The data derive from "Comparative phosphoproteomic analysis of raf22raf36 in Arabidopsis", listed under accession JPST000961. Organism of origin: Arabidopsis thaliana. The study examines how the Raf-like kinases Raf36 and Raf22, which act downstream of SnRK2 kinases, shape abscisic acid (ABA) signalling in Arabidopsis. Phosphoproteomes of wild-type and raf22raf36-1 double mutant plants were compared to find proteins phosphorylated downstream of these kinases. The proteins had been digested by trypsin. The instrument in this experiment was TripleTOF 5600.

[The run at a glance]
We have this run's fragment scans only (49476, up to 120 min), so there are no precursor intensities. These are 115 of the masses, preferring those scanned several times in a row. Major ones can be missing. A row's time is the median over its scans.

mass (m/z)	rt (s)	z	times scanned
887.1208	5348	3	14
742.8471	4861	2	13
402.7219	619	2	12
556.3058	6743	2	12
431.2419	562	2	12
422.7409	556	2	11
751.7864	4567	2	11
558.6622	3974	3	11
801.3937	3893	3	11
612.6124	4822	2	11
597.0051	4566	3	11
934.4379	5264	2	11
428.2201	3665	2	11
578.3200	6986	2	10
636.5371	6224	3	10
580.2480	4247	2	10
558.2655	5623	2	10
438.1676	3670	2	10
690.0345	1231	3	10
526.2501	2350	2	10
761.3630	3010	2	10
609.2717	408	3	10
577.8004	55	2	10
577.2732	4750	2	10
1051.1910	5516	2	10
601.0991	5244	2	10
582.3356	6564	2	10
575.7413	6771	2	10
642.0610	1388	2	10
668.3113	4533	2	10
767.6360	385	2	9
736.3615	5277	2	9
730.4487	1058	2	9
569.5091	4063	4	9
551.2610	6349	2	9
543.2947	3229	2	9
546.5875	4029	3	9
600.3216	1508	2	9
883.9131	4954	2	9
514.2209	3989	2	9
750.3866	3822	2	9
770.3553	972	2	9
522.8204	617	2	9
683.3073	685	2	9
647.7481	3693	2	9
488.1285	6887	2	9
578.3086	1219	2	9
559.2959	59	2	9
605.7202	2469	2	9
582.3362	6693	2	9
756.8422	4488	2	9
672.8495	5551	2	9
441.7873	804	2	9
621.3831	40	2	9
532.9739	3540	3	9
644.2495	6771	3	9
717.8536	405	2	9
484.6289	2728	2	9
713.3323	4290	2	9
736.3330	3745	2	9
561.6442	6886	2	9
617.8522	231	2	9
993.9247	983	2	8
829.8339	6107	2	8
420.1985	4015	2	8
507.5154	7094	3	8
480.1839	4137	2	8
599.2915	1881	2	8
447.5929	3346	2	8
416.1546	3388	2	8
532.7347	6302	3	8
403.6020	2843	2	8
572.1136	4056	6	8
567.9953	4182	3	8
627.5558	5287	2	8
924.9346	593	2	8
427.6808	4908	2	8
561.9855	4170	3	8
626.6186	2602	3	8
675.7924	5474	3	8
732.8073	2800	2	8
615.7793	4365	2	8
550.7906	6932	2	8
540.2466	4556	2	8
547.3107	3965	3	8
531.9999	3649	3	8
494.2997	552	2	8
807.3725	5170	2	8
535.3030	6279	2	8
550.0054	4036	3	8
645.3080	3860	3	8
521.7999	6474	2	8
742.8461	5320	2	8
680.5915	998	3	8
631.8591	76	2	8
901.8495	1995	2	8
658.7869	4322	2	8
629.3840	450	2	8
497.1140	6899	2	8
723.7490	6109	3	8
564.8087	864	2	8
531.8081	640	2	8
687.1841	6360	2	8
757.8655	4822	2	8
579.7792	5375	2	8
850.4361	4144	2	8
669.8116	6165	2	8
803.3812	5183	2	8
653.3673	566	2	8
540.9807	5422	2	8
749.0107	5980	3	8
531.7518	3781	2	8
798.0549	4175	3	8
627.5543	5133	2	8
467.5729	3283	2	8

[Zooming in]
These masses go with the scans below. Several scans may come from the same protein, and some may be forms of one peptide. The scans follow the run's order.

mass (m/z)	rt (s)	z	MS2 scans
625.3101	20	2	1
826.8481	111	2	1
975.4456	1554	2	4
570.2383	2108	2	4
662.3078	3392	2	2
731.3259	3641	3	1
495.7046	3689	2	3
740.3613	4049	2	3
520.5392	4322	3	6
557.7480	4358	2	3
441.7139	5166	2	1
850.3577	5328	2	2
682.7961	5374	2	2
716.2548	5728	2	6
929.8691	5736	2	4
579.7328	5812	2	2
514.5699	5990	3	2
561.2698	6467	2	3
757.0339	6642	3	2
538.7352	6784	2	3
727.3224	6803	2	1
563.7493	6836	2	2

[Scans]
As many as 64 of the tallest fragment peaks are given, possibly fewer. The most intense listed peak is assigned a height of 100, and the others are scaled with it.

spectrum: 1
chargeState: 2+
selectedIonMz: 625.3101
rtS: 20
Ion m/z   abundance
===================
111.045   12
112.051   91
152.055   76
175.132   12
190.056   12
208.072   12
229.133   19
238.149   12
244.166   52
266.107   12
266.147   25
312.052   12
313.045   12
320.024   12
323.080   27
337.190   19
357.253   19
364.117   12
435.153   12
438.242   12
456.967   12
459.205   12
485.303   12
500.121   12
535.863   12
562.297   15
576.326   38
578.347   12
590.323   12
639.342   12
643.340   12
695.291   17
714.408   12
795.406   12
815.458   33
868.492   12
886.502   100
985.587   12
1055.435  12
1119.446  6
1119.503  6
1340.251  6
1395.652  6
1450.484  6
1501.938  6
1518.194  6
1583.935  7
Rank 1: S[Phospho]PVATTQQLPK (confidence 99%)
From: Nuclear-pore anchor (NUA, A4GSN8)
Peaks accounted for:
m/z 244.166: y2
m/z 266.147: b3-H3PO4
m/z 337.190: b4-H3PO4
m/z 357.253: y3
m/z 438.242: b5-H3PO4
m/z 485.303: y4
m/z 576.326: parent-H3PO4 2+
m/z 714.408: y6
m/z 795.406: b8-H3PO4
m/z 815.458: y7
m/z 868.492: y8-H2O
m/z 886.502: y8
m/z 985.587: y9

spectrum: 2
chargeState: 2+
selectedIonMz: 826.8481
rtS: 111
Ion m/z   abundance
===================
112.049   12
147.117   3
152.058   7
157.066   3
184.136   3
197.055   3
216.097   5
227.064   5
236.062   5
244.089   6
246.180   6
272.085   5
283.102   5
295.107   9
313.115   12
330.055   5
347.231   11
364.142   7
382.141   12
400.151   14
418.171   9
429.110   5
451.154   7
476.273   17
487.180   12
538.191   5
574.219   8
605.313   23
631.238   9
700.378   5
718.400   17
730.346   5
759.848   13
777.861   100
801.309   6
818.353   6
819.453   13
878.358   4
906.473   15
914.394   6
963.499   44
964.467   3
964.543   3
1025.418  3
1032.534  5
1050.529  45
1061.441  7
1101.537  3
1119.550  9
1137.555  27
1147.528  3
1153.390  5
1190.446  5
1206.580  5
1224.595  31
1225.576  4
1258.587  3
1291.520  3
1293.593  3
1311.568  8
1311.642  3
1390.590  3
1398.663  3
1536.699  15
Rank 1: SS[Phospho]SSSSSGSTLEETVK (confidence 60%); else S[Phospho]SSSSSSGSTLEETVK (confidence 35%)
These differ only in where the modification sits.
From: Monothiol glutaredoxin-S12, chloroplastic (GRXS12, Q8LBS4)
Peaks accounted for, assuming the first:
m/z 244.089: b3-H3PO4
m/z 246.180: y2
m/z 347.231: y3
m/z 429.110: b4
m/z 476.273: y4
m/z 605.313: y5
m/z 700.378: y6-H2O
m/z 718.400: y6
m/z 777.861: parent-H3PO4 2+
m/z 819.453: y7
m/z 906.473: y8
m/z 963.499: y9
m/z 1032.534: y10-H2O
m/z 1050.529: y10
m/z 1119.550: y11-H2O
m/z 1137.555: y11
m/z 1206.580: y12-H2O
m/z 1224.595: y12
m/z 1293.593: y13-H2O
m/z 1311.642: y13
m/z 1398.663: y14

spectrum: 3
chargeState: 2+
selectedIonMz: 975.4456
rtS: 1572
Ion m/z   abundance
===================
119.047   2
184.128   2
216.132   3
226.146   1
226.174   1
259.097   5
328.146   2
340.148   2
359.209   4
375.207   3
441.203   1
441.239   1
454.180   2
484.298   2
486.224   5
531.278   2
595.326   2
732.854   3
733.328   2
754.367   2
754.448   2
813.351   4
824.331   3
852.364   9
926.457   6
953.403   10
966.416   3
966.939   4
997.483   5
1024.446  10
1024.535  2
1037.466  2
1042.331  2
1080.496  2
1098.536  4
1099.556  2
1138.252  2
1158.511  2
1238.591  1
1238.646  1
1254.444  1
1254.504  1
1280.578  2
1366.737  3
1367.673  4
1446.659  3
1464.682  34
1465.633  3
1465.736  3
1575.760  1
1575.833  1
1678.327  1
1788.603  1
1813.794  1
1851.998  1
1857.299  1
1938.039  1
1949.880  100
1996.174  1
Rank 1: EEVQPETLATPTQS[Phospho]PSR (confidence 85%); else EEVQPETLATPT[Phospho]QSPSR (confidence 10%)
These differ only in where the modification sits.
From: Nuclear-pore anchor (NUA, A4GSN8)
Peaks accounted for, assuming the first:
m/z 259.097: b2
m/z 340.148: b3-H2O
m/z 359.209: y3
m/z 441.239: internal PETL
m/z 486.224: b4
m/z 732.854: y13 2+
m/z 813.351: b7
m/z 852.364: y7
m/z 926.457: b8
m/z 953.403: y8
m/z 966.939: parent-NH3 2+
m/z 997.483: b9
m/z 1024.446: y9
m/z 1098.536: b10
m/z 1238.591: y11
m/z 1446.659: y13-H2O
m/z 1464.682: y13

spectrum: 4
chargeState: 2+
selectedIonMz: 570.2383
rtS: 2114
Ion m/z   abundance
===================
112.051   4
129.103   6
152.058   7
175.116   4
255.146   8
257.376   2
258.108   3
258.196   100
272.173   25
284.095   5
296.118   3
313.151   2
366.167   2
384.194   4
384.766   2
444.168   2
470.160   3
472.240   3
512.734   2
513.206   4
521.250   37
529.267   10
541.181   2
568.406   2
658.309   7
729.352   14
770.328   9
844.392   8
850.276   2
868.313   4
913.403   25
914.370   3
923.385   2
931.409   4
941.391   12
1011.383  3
Rank 1: KS[Phospho]DAEGAEPR (confidence 99%)
From: Protein IQ-DOMAIN 32 (IQD32, Q9FXI5)
Peaks accounted for:
m/z 175.116: y1
m/z 255.146: y2-NH3
m/z 258.108: internal AEG
m/z 272.173: y2
m/z 313.151: b3-H3PO4
m/z 384.194: b4-H3PO4
m/z 521.250: parent-H3PO4 2+
m/z 529.267: y5
m/z 658.309: y6
m/z 729.352: y7
m/z 770.328: b8-H3PO4
m/z 844.392: y8
m/z 868.313: b8
m/z 913.403: y9-H3PO4
m/z 1011.383: y9

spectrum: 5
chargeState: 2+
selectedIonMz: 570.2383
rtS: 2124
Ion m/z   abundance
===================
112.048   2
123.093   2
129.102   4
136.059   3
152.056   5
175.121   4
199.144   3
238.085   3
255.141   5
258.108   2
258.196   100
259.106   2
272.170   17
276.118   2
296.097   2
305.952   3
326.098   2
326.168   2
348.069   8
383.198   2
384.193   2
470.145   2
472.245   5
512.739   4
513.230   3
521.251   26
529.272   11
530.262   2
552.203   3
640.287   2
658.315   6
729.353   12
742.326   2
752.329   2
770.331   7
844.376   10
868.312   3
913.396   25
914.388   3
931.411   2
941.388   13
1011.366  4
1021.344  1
The same precursor as scan 4 and at about the same time. Recurring here: that scan's b8, y1, y2, y5, y6, y7, y8 and y9.
Rank 1: KS[Phospho]DAEGAEPR (confidence 99%)
From: Protein IQ-DOMAIN 32 (IQD32, Q9FXI5)
Peaks accounted for:
m/z 175.121: y1
m/z 255.141: y2-NH3
m/z 258.108: internal AEG
m/z 272.170: y2
m/z 296.097: b2
m/z 383.198: y3-H2O
m/z 384.193: b4-H3PO4
m/z 472.245: y4
m/z 513.230: b5-H3PO4
m/z 521.251: parent-H3PO4 2+
m/z 529.272: y5
m/z 658.315: y6
m/z 729.353: y7
m/z 770.331: b8-H3PO4
m/z 844.376: y8
m/z 868.312: b8
m/z 913.396: y9-H3PO4
m/z 1011.366: y9

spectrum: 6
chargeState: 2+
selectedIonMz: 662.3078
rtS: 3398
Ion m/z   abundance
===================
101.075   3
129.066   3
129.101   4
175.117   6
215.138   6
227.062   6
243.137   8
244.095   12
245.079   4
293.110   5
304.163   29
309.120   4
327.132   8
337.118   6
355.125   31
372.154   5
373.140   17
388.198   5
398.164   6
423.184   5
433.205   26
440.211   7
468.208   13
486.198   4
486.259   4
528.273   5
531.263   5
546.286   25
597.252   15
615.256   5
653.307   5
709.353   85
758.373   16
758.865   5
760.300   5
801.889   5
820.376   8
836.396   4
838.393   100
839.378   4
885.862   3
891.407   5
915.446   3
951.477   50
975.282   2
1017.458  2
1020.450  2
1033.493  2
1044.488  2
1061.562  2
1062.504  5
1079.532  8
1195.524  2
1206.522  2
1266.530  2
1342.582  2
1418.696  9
Rank 1: EDQLEYLEER (confidence 99%)
From: Heat shock protein 90-2 (HSP90-2, P55737)
Peaks accounted for:
m/z 175.117: y1
m/z 227.062: b2-H2O
m/z 245.079: b2
m/z 304.163: y2
m/z 355.125: b3-H2O
m/z 373.140: b3
m/z 433.205: y3
m/z 468.208: b4-H2O
m/z 528.273: y4-H2O
m/z 531.263: y8-H2O 2+
m/z 546.286: y4
m/z 597.252: b5-H2O
m/z 615.256: b5
m/z 653.307: parent-H2O 2+
m/z 709.353: y5
m/z 760.300: b6-H2O
m/z 820.376: y6-H2O
m/z 838.393: y6
m/z 891.407: b7
m/z 951.477: y7
m/z 1020.450: b8
m/z 1062.504: y8-NH3
m/z 1079.532: y8

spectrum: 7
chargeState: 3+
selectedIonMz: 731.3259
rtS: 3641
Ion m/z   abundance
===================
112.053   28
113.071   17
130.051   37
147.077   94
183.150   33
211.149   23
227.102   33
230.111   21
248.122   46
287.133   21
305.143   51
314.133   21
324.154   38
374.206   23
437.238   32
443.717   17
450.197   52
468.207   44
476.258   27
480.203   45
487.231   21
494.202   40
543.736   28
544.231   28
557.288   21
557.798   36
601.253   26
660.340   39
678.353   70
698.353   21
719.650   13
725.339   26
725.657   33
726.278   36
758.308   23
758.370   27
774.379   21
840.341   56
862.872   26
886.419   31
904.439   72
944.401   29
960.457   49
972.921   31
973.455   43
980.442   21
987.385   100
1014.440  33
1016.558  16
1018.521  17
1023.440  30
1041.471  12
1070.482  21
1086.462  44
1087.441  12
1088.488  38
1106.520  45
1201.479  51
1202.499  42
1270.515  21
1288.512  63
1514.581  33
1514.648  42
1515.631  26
Rank 1: NDNSHGTNFVDSPEPIYGTQ (confidence 99%)
From: Assimilatory sulfite reductase (ferredoxin), chloroplastic (SIR, Q9LZ66)
Peaks accounted for:
m/z 130.051: y1-NH3
m/z 147.077: y1
m/z 227.102: internal PE
m/z 230.111: y2-H2O
m/z 248.122: y2
m/z 287.133: y3-H2O
m/z 305.143: y3
m/z 314.133: internal SPE
m/z 324.154: internal PEP
m/z 374.206: internal PIY
m/z 437.238: internal PEPI
m/z 450.197: y4-H2O
m/z 468.207: y4
m/z 494.202: b9 2+
m/z 543.736: b10 2+
m/z 601.253: b11 2+
m/z 660.340: y6-H2O
m/z 678.353: y6
m/z 725.657: parent-NH3 3+
m/z 726.278: b7
m/z 862.872: b16 2+
m/z 886.419: y8-H2O
m/z 904.439: y8
m/z 944.401: b17 2+
m/z 972.921: b18 2+
m/z 973.455: y9-H2O
m/z 987.385: b9
m/z 1014.440: b19-H2O 2+
m/z 1023.440: b19 2+
m/z 1086.462: b10
m/z 1088.488: y10-H2O
m/z 1106.520: y10
m/z 1201.479: b11
m/z 1270.515: b12-H2O
m/z 1288.512: b12

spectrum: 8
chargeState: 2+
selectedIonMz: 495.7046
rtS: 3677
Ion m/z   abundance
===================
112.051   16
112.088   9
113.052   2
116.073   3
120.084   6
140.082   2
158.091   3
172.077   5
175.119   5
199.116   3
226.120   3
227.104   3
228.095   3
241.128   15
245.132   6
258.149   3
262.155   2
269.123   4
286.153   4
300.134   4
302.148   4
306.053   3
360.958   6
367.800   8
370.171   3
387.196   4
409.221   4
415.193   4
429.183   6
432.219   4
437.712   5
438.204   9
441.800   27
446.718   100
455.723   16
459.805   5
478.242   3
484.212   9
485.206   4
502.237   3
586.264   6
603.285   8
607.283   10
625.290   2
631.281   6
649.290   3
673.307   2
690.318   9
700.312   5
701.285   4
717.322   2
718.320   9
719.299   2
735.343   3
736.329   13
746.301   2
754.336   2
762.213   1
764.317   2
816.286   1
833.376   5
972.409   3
Rank 1: REES[Phospho]FSR (confidence 98%)
From: 29 kDa ribonucleoprotein, chloroplastic (CP29A, Q43349)
Peaks accounted for:
m/z 112.088: immonium R-NH3
m/z 158.091: y1-NH3
m/z 175.119: y1
m/z 262.155: y2
m/z 269.123: b2-NH3
m/z 286.153: b2
m/z 387.196: a3
m/z 409.221: y3
m/z 415.193: b3
m/z 446.718: parent-H3PO4 2+
m/z 478.242: y4-H3PO4
m/z 484.212: b4-H3PO4
m/z 607.283: y5-H3PO4
m/z 631.281: b5-H3PO4
m/z 718.320: b6-H3PO4
m/z 736.329: y6-H3PO4
m/z 816.286: b6

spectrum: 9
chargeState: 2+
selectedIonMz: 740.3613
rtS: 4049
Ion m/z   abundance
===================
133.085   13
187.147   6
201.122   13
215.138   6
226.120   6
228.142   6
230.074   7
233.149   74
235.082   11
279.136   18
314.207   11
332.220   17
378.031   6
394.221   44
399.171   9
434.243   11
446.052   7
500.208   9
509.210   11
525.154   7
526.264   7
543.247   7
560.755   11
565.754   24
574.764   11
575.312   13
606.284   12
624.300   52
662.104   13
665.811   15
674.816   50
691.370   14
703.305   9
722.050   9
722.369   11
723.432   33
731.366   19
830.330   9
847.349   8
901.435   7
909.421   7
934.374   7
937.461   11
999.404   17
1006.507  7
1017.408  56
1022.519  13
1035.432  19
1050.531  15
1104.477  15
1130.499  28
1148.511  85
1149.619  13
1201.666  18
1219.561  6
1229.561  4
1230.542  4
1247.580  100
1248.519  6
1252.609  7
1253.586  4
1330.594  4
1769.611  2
Rank 1: RAPS[Phospho]PGGGSSTIVTL (confidence 95%)
From: Nuclear-pore anchor (NUA, A4GSN8)
Peaks accounted for:
m/z 201.122: internal VT
m/z 215.138: y2-H2O
m/z 228.142: b2
m/z 233.149: y2
m/z 314.207: y3-H2O
m/z 332.220: y3
m/z 394.221: b4-H3PO4
m/z 509.210: b11-H2O 2+
m/z 565.754: b12-H2O 2+
m/z 574.764: b12 2+
m/z 575.312: b13-H3PO4 2+
m/z 624.300: b13 2+
m/z 665.811: b14-H2O 2+
m/z 674.816: b14 2+
m/z 691.370: parent-H3PO4 2+
m/z 703.305: b7
m/z 731.366: parent-H2O 2+
m/z 830.330: b9-NH3
m/z 847.349: b9
m/z 934.374: b10
m/z 937.461: b11-H3PO4
m/z 1017.408: b11-H2O
m/z 1035.432: b11
m/z 1050.531: b12-H3PO4
m/z 1130.499: b12-H2O
m/z 1148.511: b12
m/z 1149.619: b13-H3PO4
m/z 1229.561: b13-H2O
m/z 1230.542: b13-NH3
m/z 1247.580: b13
m/z 1330.594: b14-H2O

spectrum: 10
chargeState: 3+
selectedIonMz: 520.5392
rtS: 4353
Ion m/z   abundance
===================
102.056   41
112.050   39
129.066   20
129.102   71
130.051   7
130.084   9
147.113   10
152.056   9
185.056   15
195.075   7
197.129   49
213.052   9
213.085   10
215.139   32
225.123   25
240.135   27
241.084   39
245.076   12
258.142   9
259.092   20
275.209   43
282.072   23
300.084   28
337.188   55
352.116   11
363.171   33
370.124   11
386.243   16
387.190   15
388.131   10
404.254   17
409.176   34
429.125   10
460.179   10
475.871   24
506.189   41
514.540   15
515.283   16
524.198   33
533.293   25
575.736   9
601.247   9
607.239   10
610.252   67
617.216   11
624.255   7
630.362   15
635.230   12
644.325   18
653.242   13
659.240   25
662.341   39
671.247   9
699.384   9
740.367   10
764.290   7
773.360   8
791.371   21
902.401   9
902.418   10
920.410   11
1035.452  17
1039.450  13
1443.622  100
Rank 1: EIS[Phospho]DDEEEEEKK (confidence 99%)
From: Heat shock protein 90-2 (HSP90-2, P55737) (or a close relative)
Peaks accounted for:
m/z 102.056: a1
m/z 129.102: y1-H2O
m/z 130.084: y1-NH3
m/z 147.113: y1
m/z 215.139: a2
m/z 225.123: b2-H2O
m/z 258.142: y4-H2O 2+
m/z 275.209: y2
m/z 386.243: y3-H2O
m/z 387.190: y6-H2O 2+
m/z 404.254: y3
m/z 514.540: parent-H2O 3+
m/z 515.283: y4-H2O
m/z 533.293: y4
m/z 575.736: y9 2+
m/z 610.252: y10-H3PO4 2+
m/z 644.325: y5-H2O
m/z 659.240: y10 2+
m/z 662.341: y5
m/z 671.247: b6-H3PO4
m/z 773.360: y6-H2O
m/z 791.371: y6
m/z 902.418: y7-H2O
m/z 920.410: y7
m/z 1035.452: y8

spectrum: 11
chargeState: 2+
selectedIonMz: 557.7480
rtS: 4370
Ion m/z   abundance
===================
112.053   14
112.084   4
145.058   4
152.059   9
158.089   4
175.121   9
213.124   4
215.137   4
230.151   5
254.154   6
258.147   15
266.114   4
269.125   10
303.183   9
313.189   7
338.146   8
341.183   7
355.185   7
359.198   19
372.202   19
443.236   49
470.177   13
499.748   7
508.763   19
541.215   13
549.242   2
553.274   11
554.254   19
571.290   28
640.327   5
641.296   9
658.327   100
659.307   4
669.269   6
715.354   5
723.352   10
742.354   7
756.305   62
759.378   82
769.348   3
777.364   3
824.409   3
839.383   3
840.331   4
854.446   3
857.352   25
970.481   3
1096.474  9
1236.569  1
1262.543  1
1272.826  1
Rank 1: SGLTSQAS[Phospho]QR (confidence 99%)
From: Villin-3 (VLN3, O81645)
Peaks accounted for:
m/z 145.058: b2
m/z 158.089: y1-NH3
m/z 175.121: y1
m/z 215.137: internal LT
m/z 230.151: a3
m/z 258.147: b3
m/z 303.183: y2
m/z 341.183: b4-H2O
m/z 359.198: b4
m/z 372.202: y3-H3PO4
m/z 443.236: y4-H3PO4
m/z 470.177: y3
m/z 508.763: parent-H3PO4 2+
m/z 541.215: y4
m/z 549.242: parent-NH3 2+
m/z 571.290: y5-H3PO4
m/z 658.327: y6-H3PO4
m/z 669.269: y5
m/z 756.305: y6
m/z 759.378: y7-H3PO4
m/z 840.331: y7-NH3
m/z 857.352: y7

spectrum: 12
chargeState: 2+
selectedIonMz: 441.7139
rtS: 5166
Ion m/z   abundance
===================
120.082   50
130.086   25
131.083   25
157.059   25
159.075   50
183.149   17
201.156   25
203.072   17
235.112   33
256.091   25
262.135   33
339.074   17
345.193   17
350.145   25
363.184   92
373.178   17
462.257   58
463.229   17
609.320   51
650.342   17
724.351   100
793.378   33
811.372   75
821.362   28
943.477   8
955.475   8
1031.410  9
Rank 1: ASDFVTDK (confidence 99%)
From: Protein COLD-REGULATED 15A, chloroplastic (COR15A, Q42512) (or a close relative)
Peaks accounted for:
m/z 120.082: immonium F
m/z 130.086: y1-NH3
m/z 131.083: a2
m/z 159.075: b2
m/z 256.091: b3-H2O
m/z 262.135: y2
m/z 363.184: y3
m/z 462.257: y4
m/z 609.320: y5
m/z 724.351: y6
m/z 793.378: y7-H2O
m/z 811.372: y7

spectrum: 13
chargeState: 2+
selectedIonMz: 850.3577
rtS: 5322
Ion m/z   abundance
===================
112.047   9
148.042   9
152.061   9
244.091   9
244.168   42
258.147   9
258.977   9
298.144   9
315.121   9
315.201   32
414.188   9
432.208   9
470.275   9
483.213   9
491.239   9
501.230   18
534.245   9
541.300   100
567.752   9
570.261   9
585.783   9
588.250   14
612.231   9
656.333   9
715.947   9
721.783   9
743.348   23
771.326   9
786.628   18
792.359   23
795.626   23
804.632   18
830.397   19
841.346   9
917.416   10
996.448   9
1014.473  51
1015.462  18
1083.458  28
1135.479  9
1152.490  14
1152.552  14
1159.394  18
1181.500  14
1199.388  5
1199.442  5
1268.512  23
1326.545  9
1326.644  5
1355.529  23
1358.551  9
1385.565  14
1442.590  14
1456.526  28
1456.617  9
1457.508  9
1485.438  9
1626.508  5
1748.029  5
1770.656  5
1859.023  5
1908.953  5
Rank 1: SAVSSSS[Phospho]PSSSDPEAPK (confidence 75%); else SAVSSS[Phospho]SPSSSDPEAPK (confidence 25%)
These differ only in where the modification sits.
From: Uridine/cytidine kinase UKL1, chloroplastic (UKL1, Q9FKS0)
Peaks accounted for, assuming the first:
m/z 244.168: y2
m/z 258.147: b3
m/z 315.201: y3
m/z 432.208: b5
m/z 501.230: b6-H2O
m/z 541.300: y5
m/z 656.333: y6
m/z 721.783: y14 2+
m/z 743.348: y7
m/z 771.326: y15 2+
m/z 830.397: y8
m/z 841.346: parent-H2O 2+
m/z 917.416: y9
m/z 996.448: y10-H2O
m/z 1014.473: y10
m/z 1159.394: b12
m/z 1268.512: y12
m/z 1355.529: y13
m/z 1358.551: b15-H3PO4
m/z 1442.590: y14
m/z 1456.526: b15

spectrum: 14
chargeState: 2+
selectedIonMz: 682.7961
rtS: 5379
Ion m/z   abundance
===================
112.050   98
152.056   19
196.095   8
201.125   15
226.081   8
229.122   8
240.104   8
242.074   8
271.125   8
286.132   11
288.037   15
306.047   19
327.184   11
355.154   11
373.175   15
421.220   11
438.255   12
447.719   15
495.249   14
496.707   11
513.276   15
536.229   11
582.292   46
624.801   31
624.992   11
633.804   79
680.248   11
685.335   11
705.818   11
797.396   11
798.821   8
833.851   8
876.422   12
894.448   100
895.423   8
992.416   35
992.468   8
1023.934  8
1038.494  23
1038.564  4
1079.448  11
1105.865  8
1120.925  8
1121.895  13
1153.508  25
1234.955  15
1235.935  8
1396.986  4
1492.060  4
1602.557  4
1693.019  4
Rank 1: LDGSPNTS[Phospho]GPPSR (confidence 90%); else LDGSPNTSGPPS[Phospho]R (confidence 5%)
These differ only in where the modification sits.
From: Uncharacterized protein F14P22.230 (F14P22.230, Q9M2F3)
Peaks accounted for, assuming the first:
m/z 201.125: a2
m/z 229.122: b2
m/z 355.154: b4-H2O
m/z 373.175: b4
m/z 447.719: y9-H3PO4 2+
m/z 496.707: y9 2+
m/z 513.276: y5
m/z 582.292: y6-H3PO4
m/z 633.804: parent-H3PO4 2+
m/z 797.396: y8-H3PO4
m/z 894.448: y9-H3PO4
m/z 992.416: y9
m/z 1038.494: y11-H3PO4
m/z 1079.448: y10
m/z 1153.508: y12-H3PO4

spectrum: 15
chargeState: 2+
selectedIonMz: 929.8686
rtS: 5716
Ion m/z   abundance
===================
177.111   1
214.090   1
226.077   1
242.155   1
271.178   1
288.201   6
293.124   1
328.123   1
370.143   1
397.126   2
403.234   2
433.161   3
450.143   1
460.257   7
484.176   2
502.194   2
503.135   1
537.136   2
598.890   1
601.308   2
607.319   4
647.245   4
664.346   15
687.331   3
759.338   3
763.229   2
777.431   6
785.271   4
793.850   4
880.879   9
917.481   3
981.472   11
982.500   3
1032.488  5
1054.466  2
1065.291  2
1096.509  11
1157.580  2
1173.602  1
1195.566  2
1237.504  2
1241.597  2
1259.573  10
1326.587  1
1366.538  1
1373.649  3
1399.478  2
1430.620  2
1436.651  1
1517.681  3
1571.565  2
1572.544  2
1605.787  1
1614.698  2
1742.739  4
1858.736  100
Rank 1: SSS[Phospho]SGNYDGM[Oxidation]LGFGDLR (confidence 55%); else S[Phospho]SSSGNYDGM[Oxidation]LGFGDLR (confidence 20%); else SS[Phospho]SSGNYDGM[Oxidation]LGFGDLR (confidence 15%)
These differ only in where the modification sits.
From: Protein PAT1 homolog (PAT1, Q0WPK4)
Peaks accounted for, assuming the first:
m/z 271.178: y2-NH3
m/z 288.201: y2
m/z 403.234: y3
m/z 460.257: y4
m/z 502.194: b6-H3PO4
m/z 607.319: y5
m/z 664.346: y6
m/z 759.338: y14 2+
m/z 763.229: b7
m/z 777.431: y7
m/z 793.850: y15-H3PO4 2+
m/z 880.879: parent-H3PO4 2+
m/z 917.481: y9-CH4SO
m/z 981.472: y9
m/z 1065.291: b10-NH3
m/z 1096.509: y10
m/z 1195.566: y11-CH4SO
m/z 1259.573: y11
m/z 1399.478: b13
m/z 1430.620: y13
m/z 1517.681: y14
m/z 1571.565: b15
m/z 1858.736: parent

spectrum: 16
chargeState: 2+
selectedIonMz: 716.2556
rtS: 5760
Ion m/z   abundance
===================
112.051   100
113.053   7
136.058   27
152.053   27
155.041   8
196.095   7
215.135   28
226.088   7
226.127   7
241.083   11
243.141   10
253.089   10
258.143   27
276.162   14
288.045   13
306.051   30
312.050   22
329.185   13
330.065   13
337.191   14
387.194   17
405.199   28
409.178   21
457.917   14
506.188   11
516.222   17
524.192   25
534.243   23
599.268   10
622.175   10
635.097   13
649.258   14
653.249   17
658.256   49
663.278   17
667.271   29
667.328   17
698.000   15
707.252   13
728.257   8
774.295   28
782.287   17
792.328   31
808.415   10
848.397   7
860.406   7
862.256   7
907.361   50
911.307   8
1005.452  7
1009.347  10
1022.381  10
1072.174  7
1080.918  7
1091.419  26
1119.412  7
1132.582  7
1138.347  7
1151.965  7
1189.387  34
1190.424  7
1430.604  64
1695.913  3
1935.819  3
Relative to scan 10, the neutral mass is about 128.10 Da lighter. Moved by the same mass: that scan's y4 to 405.199 (y3 here), y5 to 534.243 (y4 here), y6 to 663.278 (y5 here), y7 to 792.328 (y6 here), y8 to 907.361 (y7 here).
Rank 1: EIS[Phospho]DDEEEEEK (confidence 99%)
From: Heat shock protein 90-2 (HSP90-2, P55737) (or a close relative)
Peaks accounted for:
m/z 215.135: a2
m/z 258.143: y2-H2O
m/z 387.194: y3-H2O
m/z 405.199: y3
m/z 534.243: y4
m/z 622.175: b5-H2O
m/z 663.278: y5
m/z 667.271: parent-H3PO4 2+
m/z 707.252: parent-H2O 2+
m/z 792.328: y6
m/z 907.361: y7
m/z 1022.381: y8
m/z 1091.419: y9-H3PO4
m/z 1138.347: b9-H2O
m/z 1189.387: y9

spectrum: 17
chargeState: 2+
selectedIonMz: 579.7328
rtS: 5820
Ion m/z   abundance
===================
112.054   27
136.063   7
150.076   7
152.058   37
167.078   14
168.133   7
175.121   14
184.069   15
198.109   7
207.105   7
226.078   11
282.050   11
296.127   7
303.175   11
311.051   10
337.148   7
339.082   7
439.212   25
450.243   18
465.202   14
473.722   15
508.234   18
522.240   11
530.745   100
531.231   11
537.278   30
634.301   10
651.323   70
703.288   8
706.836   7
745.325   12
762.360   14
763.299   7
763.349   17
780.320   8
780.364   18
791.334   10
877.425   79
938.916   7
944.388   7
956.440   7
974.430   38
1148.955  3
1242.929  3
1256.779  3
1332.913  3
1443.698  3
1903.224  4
Rank 1: NS[Phospho]PENSFQR (confidence 99%)
From: C2 NT-type domain-containing protein (AN1_LOCUS25481, A0A654GA76)
Peaks accounted for:
m/z 175.121: y1
m/z 184.069: b2-H3PO4
m/z 282.050: b2
m/z 303.175: y2
m/z 439.212: y7 2+
m/z 450.243: y3
m/z 473.722: y8-H3PO4 2+
m/z 530.745: parent-H3PO4 2+
m/z 537.278: y4
m/z 634.301: y5-NH3
m/z 651.323: y5
m/z 762.360: y6-H2O
m/z 763.349: y6-NH3
m/z 780.364: y6
m/z 877.425: y7

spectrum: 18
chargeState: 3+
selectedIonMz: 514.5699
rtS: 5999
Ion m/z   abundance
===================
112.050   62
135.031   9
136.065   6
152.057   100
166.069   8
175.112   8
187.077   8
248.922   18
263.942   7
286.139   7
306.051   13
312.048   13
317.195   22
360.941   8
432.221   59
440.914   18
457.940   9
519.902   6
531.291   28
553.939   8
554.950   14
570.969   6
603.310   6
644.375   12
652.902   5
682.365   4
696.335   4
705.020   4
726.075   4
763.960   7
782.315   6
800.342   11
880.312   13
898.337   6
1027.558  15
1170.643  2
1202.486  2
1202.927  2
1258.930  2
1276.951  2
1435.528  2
Rank 1: EGTKGSS[Phospho]GNLVDAAR (confidence 40%); else EGTKGS[Phospho]SGNLVDAAR (confidence 35%); else EGT[Phospho]KGSSGNLVDAAR (confidence 10%)
These differ only in where the modification sits.
From: Small GTPase LIP1 (LIP1, Q9C5J9)
Peaks accounted for, assuming the first:
m/z 286.139: internal VDA
m/z 317.195: y3
m/z 432.221: y4
m/z 531.291: y5
m/z 644.375: y6
m/z 898.337: b9

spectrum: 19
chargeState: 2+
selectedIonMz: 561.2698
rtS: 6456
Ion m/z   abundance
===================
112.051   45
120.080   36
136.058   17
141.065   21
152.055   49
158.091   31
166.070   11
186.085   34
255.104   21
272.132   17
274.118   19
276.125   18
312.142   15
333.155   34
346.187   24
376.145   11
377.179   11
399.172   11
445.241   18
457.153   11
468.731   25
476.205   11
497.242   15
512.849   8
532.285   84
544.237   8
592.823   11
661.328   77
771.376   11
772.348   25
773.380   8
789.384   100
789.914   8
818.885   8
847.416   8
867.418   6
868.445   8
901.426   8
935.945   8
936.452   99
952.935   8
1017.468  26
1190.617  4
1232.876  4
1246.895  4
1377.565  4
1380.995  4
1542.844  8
Rank 1: NAFQESVGNR (confidence 99%)
From: Fatty-acid-binding protein 1 (FAP1, Q9M1X2)
Peaks accounted for:
m/z 120.080: immonium F
m/z 158.091: a2
m/z 186.085: b2
m/z 272.132: y2-NH3
m/z 333.155: b3
m/z 346.187: y3
m/z 468.731: y8 2+
m/z 532.285: y5
m/z 661.328: y6
m/z 771.376: y7-H2O
m/z 772.348: y7-NH3
m/z 789.384: y7
m/z 936.452: y8

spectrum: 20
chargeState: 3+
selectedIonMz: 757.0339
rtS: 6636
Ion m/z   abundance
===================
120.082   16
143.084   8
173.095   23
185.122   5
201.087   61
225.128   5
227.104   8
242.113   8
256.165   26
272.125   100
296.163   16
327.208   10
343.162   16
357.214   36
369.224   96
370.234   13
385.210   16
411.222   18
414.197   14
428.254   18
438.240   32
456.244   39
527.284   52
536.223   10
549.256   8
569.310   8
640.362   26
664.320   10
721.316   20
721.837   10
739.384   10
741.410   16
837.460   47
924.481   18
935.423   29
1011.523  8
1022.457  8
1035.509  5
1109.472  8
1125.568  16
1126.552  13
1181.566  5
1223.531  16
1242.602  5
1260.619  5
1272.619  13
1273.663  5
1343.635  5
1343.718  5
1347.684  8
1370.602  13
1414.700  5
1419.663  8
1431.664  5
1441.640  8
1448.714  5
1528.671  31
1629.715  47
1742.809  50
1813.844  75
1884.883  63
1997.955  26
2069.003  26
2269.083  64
Rank 1: AEALAALTSAFNSSPSSKS[Phospho]PPR (confidence 99%)
From: Villin-3 (VLN3, O81645)
Peaks accounted for:
m/z 120.082: immonium F
m/z 173.095: a2
m/z 201.087: b2
m/z 256.165: internal ALA
m/z 272.125: b3
m/z 357.214: a4
m/z 369.224: y3
m/z 385.210: b4
m/z 438.240: b5-H2O
m/z 456.244: b5
m/z 527.284: b6
m/z 536.223: y4
m/z 640.362: b7
m/z 664.320: y5
m/z 721.316: y13 2+
m/z 741.410: b8
m/z 837.460: y8-H3PO4
m/z 924.481: y9-H3PO4
m/z 935.423: y8
m/z 1011.523: y10-H3PO4
m/z 1022.457: y9
m/z 1125.568: y11-H3PO4
m/z 1223.531: y11
m/z 1272.619: y12-H3PO4
m/z 1370.602: y12
m/z 1414.700: b15-NH3
m/z 1441.640: y13
m/z 1528.671: y14
m/z 1629.715: y15
m/z 1742.809: y16
m/z 1813.844: y17
m/z 1884.883: y18
m/z 1997.955: b20
m/z 2069.003: y20
m/z 2269.083: parent

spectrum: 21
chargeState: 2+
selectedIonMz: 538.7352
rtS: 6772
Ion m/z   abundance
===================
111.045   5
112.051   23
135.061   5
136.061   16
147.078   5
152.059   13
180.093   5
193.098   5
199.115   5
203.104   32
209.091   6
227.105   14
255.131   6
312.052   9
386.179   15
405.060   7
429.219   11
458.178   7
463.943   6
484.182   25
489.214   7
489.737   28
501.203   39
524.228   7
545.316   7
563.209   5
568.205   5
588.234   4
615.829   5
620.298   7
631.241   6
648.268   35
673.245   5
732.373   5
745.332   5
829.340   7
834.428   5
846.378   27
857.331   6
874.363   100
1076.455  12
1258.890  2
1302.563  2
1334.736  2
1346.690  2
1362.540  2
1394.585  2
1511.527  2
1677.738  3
Rank 1: RNDDFPEPS (confidence 98%)
From: AT4G23670 protein (At4g23670, Q9SUR0)
Peaks accounted for:
m/z 203.104: y2
m/z 386.179: b3
m/z 484.182: b4-NH3
m/z 501.203: b4
m/z 631.241: b5-NH3
m/z 648.268: b5
m/z 745.332: b6
m/z 846.378: a7
m/z 857.331: b7-NH3
m/z 874.363: b7

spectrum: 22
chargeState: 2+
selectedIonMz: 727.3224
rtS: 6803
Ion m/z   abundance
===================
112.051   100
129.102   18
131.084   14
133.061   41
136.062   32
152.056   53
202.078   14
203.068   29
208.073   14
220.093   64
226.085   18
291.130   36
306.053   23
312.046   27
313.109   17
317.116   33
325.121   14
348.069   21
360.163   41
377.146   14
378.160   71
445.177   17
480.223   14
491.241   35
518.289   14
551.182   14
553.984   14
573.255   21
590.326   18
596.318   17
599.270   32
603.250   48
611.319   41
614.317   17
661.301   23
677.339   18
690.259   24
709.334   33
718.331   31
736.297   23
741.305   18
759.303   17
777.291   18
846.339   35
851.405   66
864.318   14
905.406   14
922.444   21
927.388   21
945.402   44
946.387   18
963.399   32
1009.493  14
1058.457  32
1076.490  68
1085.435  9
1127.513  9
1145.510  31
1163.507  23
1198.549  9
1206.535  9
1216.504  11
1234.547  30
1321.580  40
Rank 1: NSDQSASSSVLSASN (confidence 99%)
From: AT3g23700/MYM9_3 (SRRP1, Q9LK47)
Peaks accounted for:
m/z 133.061: y1
m/z 202.078: b2
m/z 203.068: y2-NH3
m/z 220.093: y2
m/z 291.130: y3
m/z 378.160: y4
m/z 445.177: b4
m/z 491.241: y5
m/z 590.326: y6
m/z 677.339: y7
m/z 690.259: b7
m/z 718.331: parent-H2O 2+
m/z 759.303: b8-H2O
m/z 777.291: b8
m/z 846.339: b9-H2O
m/z 851.405: y9
m/z 864.318: b9
m/z 905.406: y10-NH3
m/z 922.444: y10
m/z 945.402: b10-H2O
m/z 946.387: b10-NH3
m/z 963.399: b10
m/z 1009.493: y11
m/z 1058.457: b11-H2O
m/z 1076.490: b11
m/z 1145.510: b12-H2O
m/z 1163.507: b12
m/z 1234.547: b13
m/z 1321.580: b14

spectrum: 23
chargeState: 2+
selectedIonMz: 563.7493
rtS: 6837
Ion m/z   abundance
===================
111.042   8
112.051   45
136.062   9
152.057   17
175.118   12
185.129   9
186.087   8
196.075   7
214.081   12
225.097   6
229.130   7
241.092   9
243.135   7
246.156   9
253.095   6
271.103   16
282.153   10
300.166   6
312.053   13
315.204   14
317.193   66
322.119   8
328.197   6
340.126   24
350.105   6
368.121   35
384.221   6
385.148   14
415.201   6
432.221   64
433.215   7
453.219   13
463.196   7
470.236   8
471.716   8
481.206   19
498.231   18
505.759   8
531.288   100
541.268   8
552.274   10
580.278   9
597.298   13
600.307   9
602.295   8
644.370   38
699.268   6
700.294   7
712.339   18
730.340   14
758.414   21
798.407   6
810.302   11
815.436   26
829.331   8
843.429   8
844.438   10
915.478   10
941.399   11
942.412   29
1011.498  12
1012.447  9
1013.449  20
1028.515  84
Rank 1: GSS[Phospho]GNLVDAAR (confidence 50%); else GS[Phospho]SGNLVDAAR (confidence 45%)
These differ only in where the modification sits.
From: Small GTPase LIP1 (LIP1, Q9C5J9) (or a close relative)
Peaks accounted for, assuming the first:
m/z 175.118: y1
m/z 214.081: b3-H3PO4
m/z 229.130: y2-NH3
m/z 246.156: y2
m/z 271.103: b4-H3PO4
m/z 300.166: y3-NH3
m/z 317.193: y3
m/z 384.221: internal GNLV
m/z 385.148: b5-H3PO4
m/z 432.221: y4
m/z 498.231: b6-H3PO4
m/z 531.288: y5
m/z 597.298: b7-H3PO4
m/z 644.370: y6
m/z 758.414: y7
m/z 798.407: y8-NH3
m/z 810.302: b8
m/z 815.436: y8

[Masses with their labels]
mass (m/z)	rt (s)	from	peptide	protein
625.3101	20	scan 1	S[Phospho]PVATTQQLPK	NUA
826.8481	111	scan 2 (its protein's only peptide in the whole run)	SS[Phospho]SSSSSGSTLEETVK (site uncertain)	GRXS12 (rests on one peptide)
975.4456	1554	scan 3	EEVQPETLATPTQS[Phospho]PSR (site uncertain)	NUA
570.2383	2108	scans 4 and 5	KS[Phospho]DAEGAEPR	IQD32
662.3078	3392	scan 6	EDQLEYLEER	HSP90-2
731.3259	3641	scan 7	NDNSHGTNFVDSPEPIYGTQ	SIR
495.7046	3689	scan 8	REES[Phospho]FSR	CP29A
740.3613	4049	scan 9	RAPS[Phospho]PGGGSSTIVTL	NUA
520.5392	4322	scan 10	EIS[Phospho]DDEEEEEKK	HSP90-2 (or a close relative)
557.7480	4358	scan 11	SGLTSQAS[Phospho]QR	VLN3
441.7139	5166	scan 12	ASDFVTDK	COR15A (or a close relative)
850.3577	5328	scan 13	SAVSSSS[Phospho]PSSSDPEAPK (site uncertain)	UKL1
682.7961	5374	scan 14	LDGSPNTS[Phospho]GPPSR (site uncertain)	F14P22.230
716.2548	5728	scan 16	EIS[Phospho]DDEEEEEK	HSP90-2 (or a close relative)
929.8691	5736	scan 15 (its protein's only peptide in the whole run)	SSS[Phospho]SGNYDGM[Oxidation]LGFGDLR (site uncertain)	PAT1 (rests on one peptide)
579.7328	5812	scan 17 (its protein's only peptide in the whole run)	NS[Phospho]PENSFQR	C2 NT-type domain-containing protein (A0A654GA76) (rests on one peptide)
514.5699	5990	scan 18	EGTKGSS[Phospho]GNLVDAAR (site uncertain)	LIP1
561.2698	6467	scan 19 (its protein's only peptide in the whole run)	NAFQESVGNR	FAP1 (rests on one peptide)
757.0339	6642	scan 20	AEALAALTSAFNSSPSSKS[Phospho]PPR	VLN3
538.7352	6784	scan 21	RNDDFPEPS	AT4G23670 protein (Q9SUR0)
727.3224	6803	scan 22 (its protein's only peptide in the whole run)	NSDQSASSSVLSASN	SRRP1 (rests on one peptide)
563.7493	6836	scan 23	GSS[Phospho]GNLVDAAR (site uncertain)	LIP1 (or a close relative)

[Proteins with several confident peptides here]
- Scans 1, 3 and 9: 3 peptides of Nuclear-pore anchor (NUA, A4GSN8). These scans cover residues 1666-1676, 1915-1931 and 2019-2033 of its 2093 residues.
- Scans 6, 10 and 16: 3 peptides of Heat shock protein 90-2 (HSP90-2, P55737). These scans cover residues 180-189 and 217-228 of its 699 residues. 2 of the peptides could also come from a close relative.
- Scans 11 and 20: 2 peptides of Villin-3 (VLN3, O81645). These scans cover residues 796-817 and 819-828 of its 965 residues.
- Scans 18 and 23: 2 peptides of Small GTPase LIP1 (LIP1, Q9C5J9). These scans cover residues 168-182 of its 342 residues. 1 of the peptides could also come from a close relative.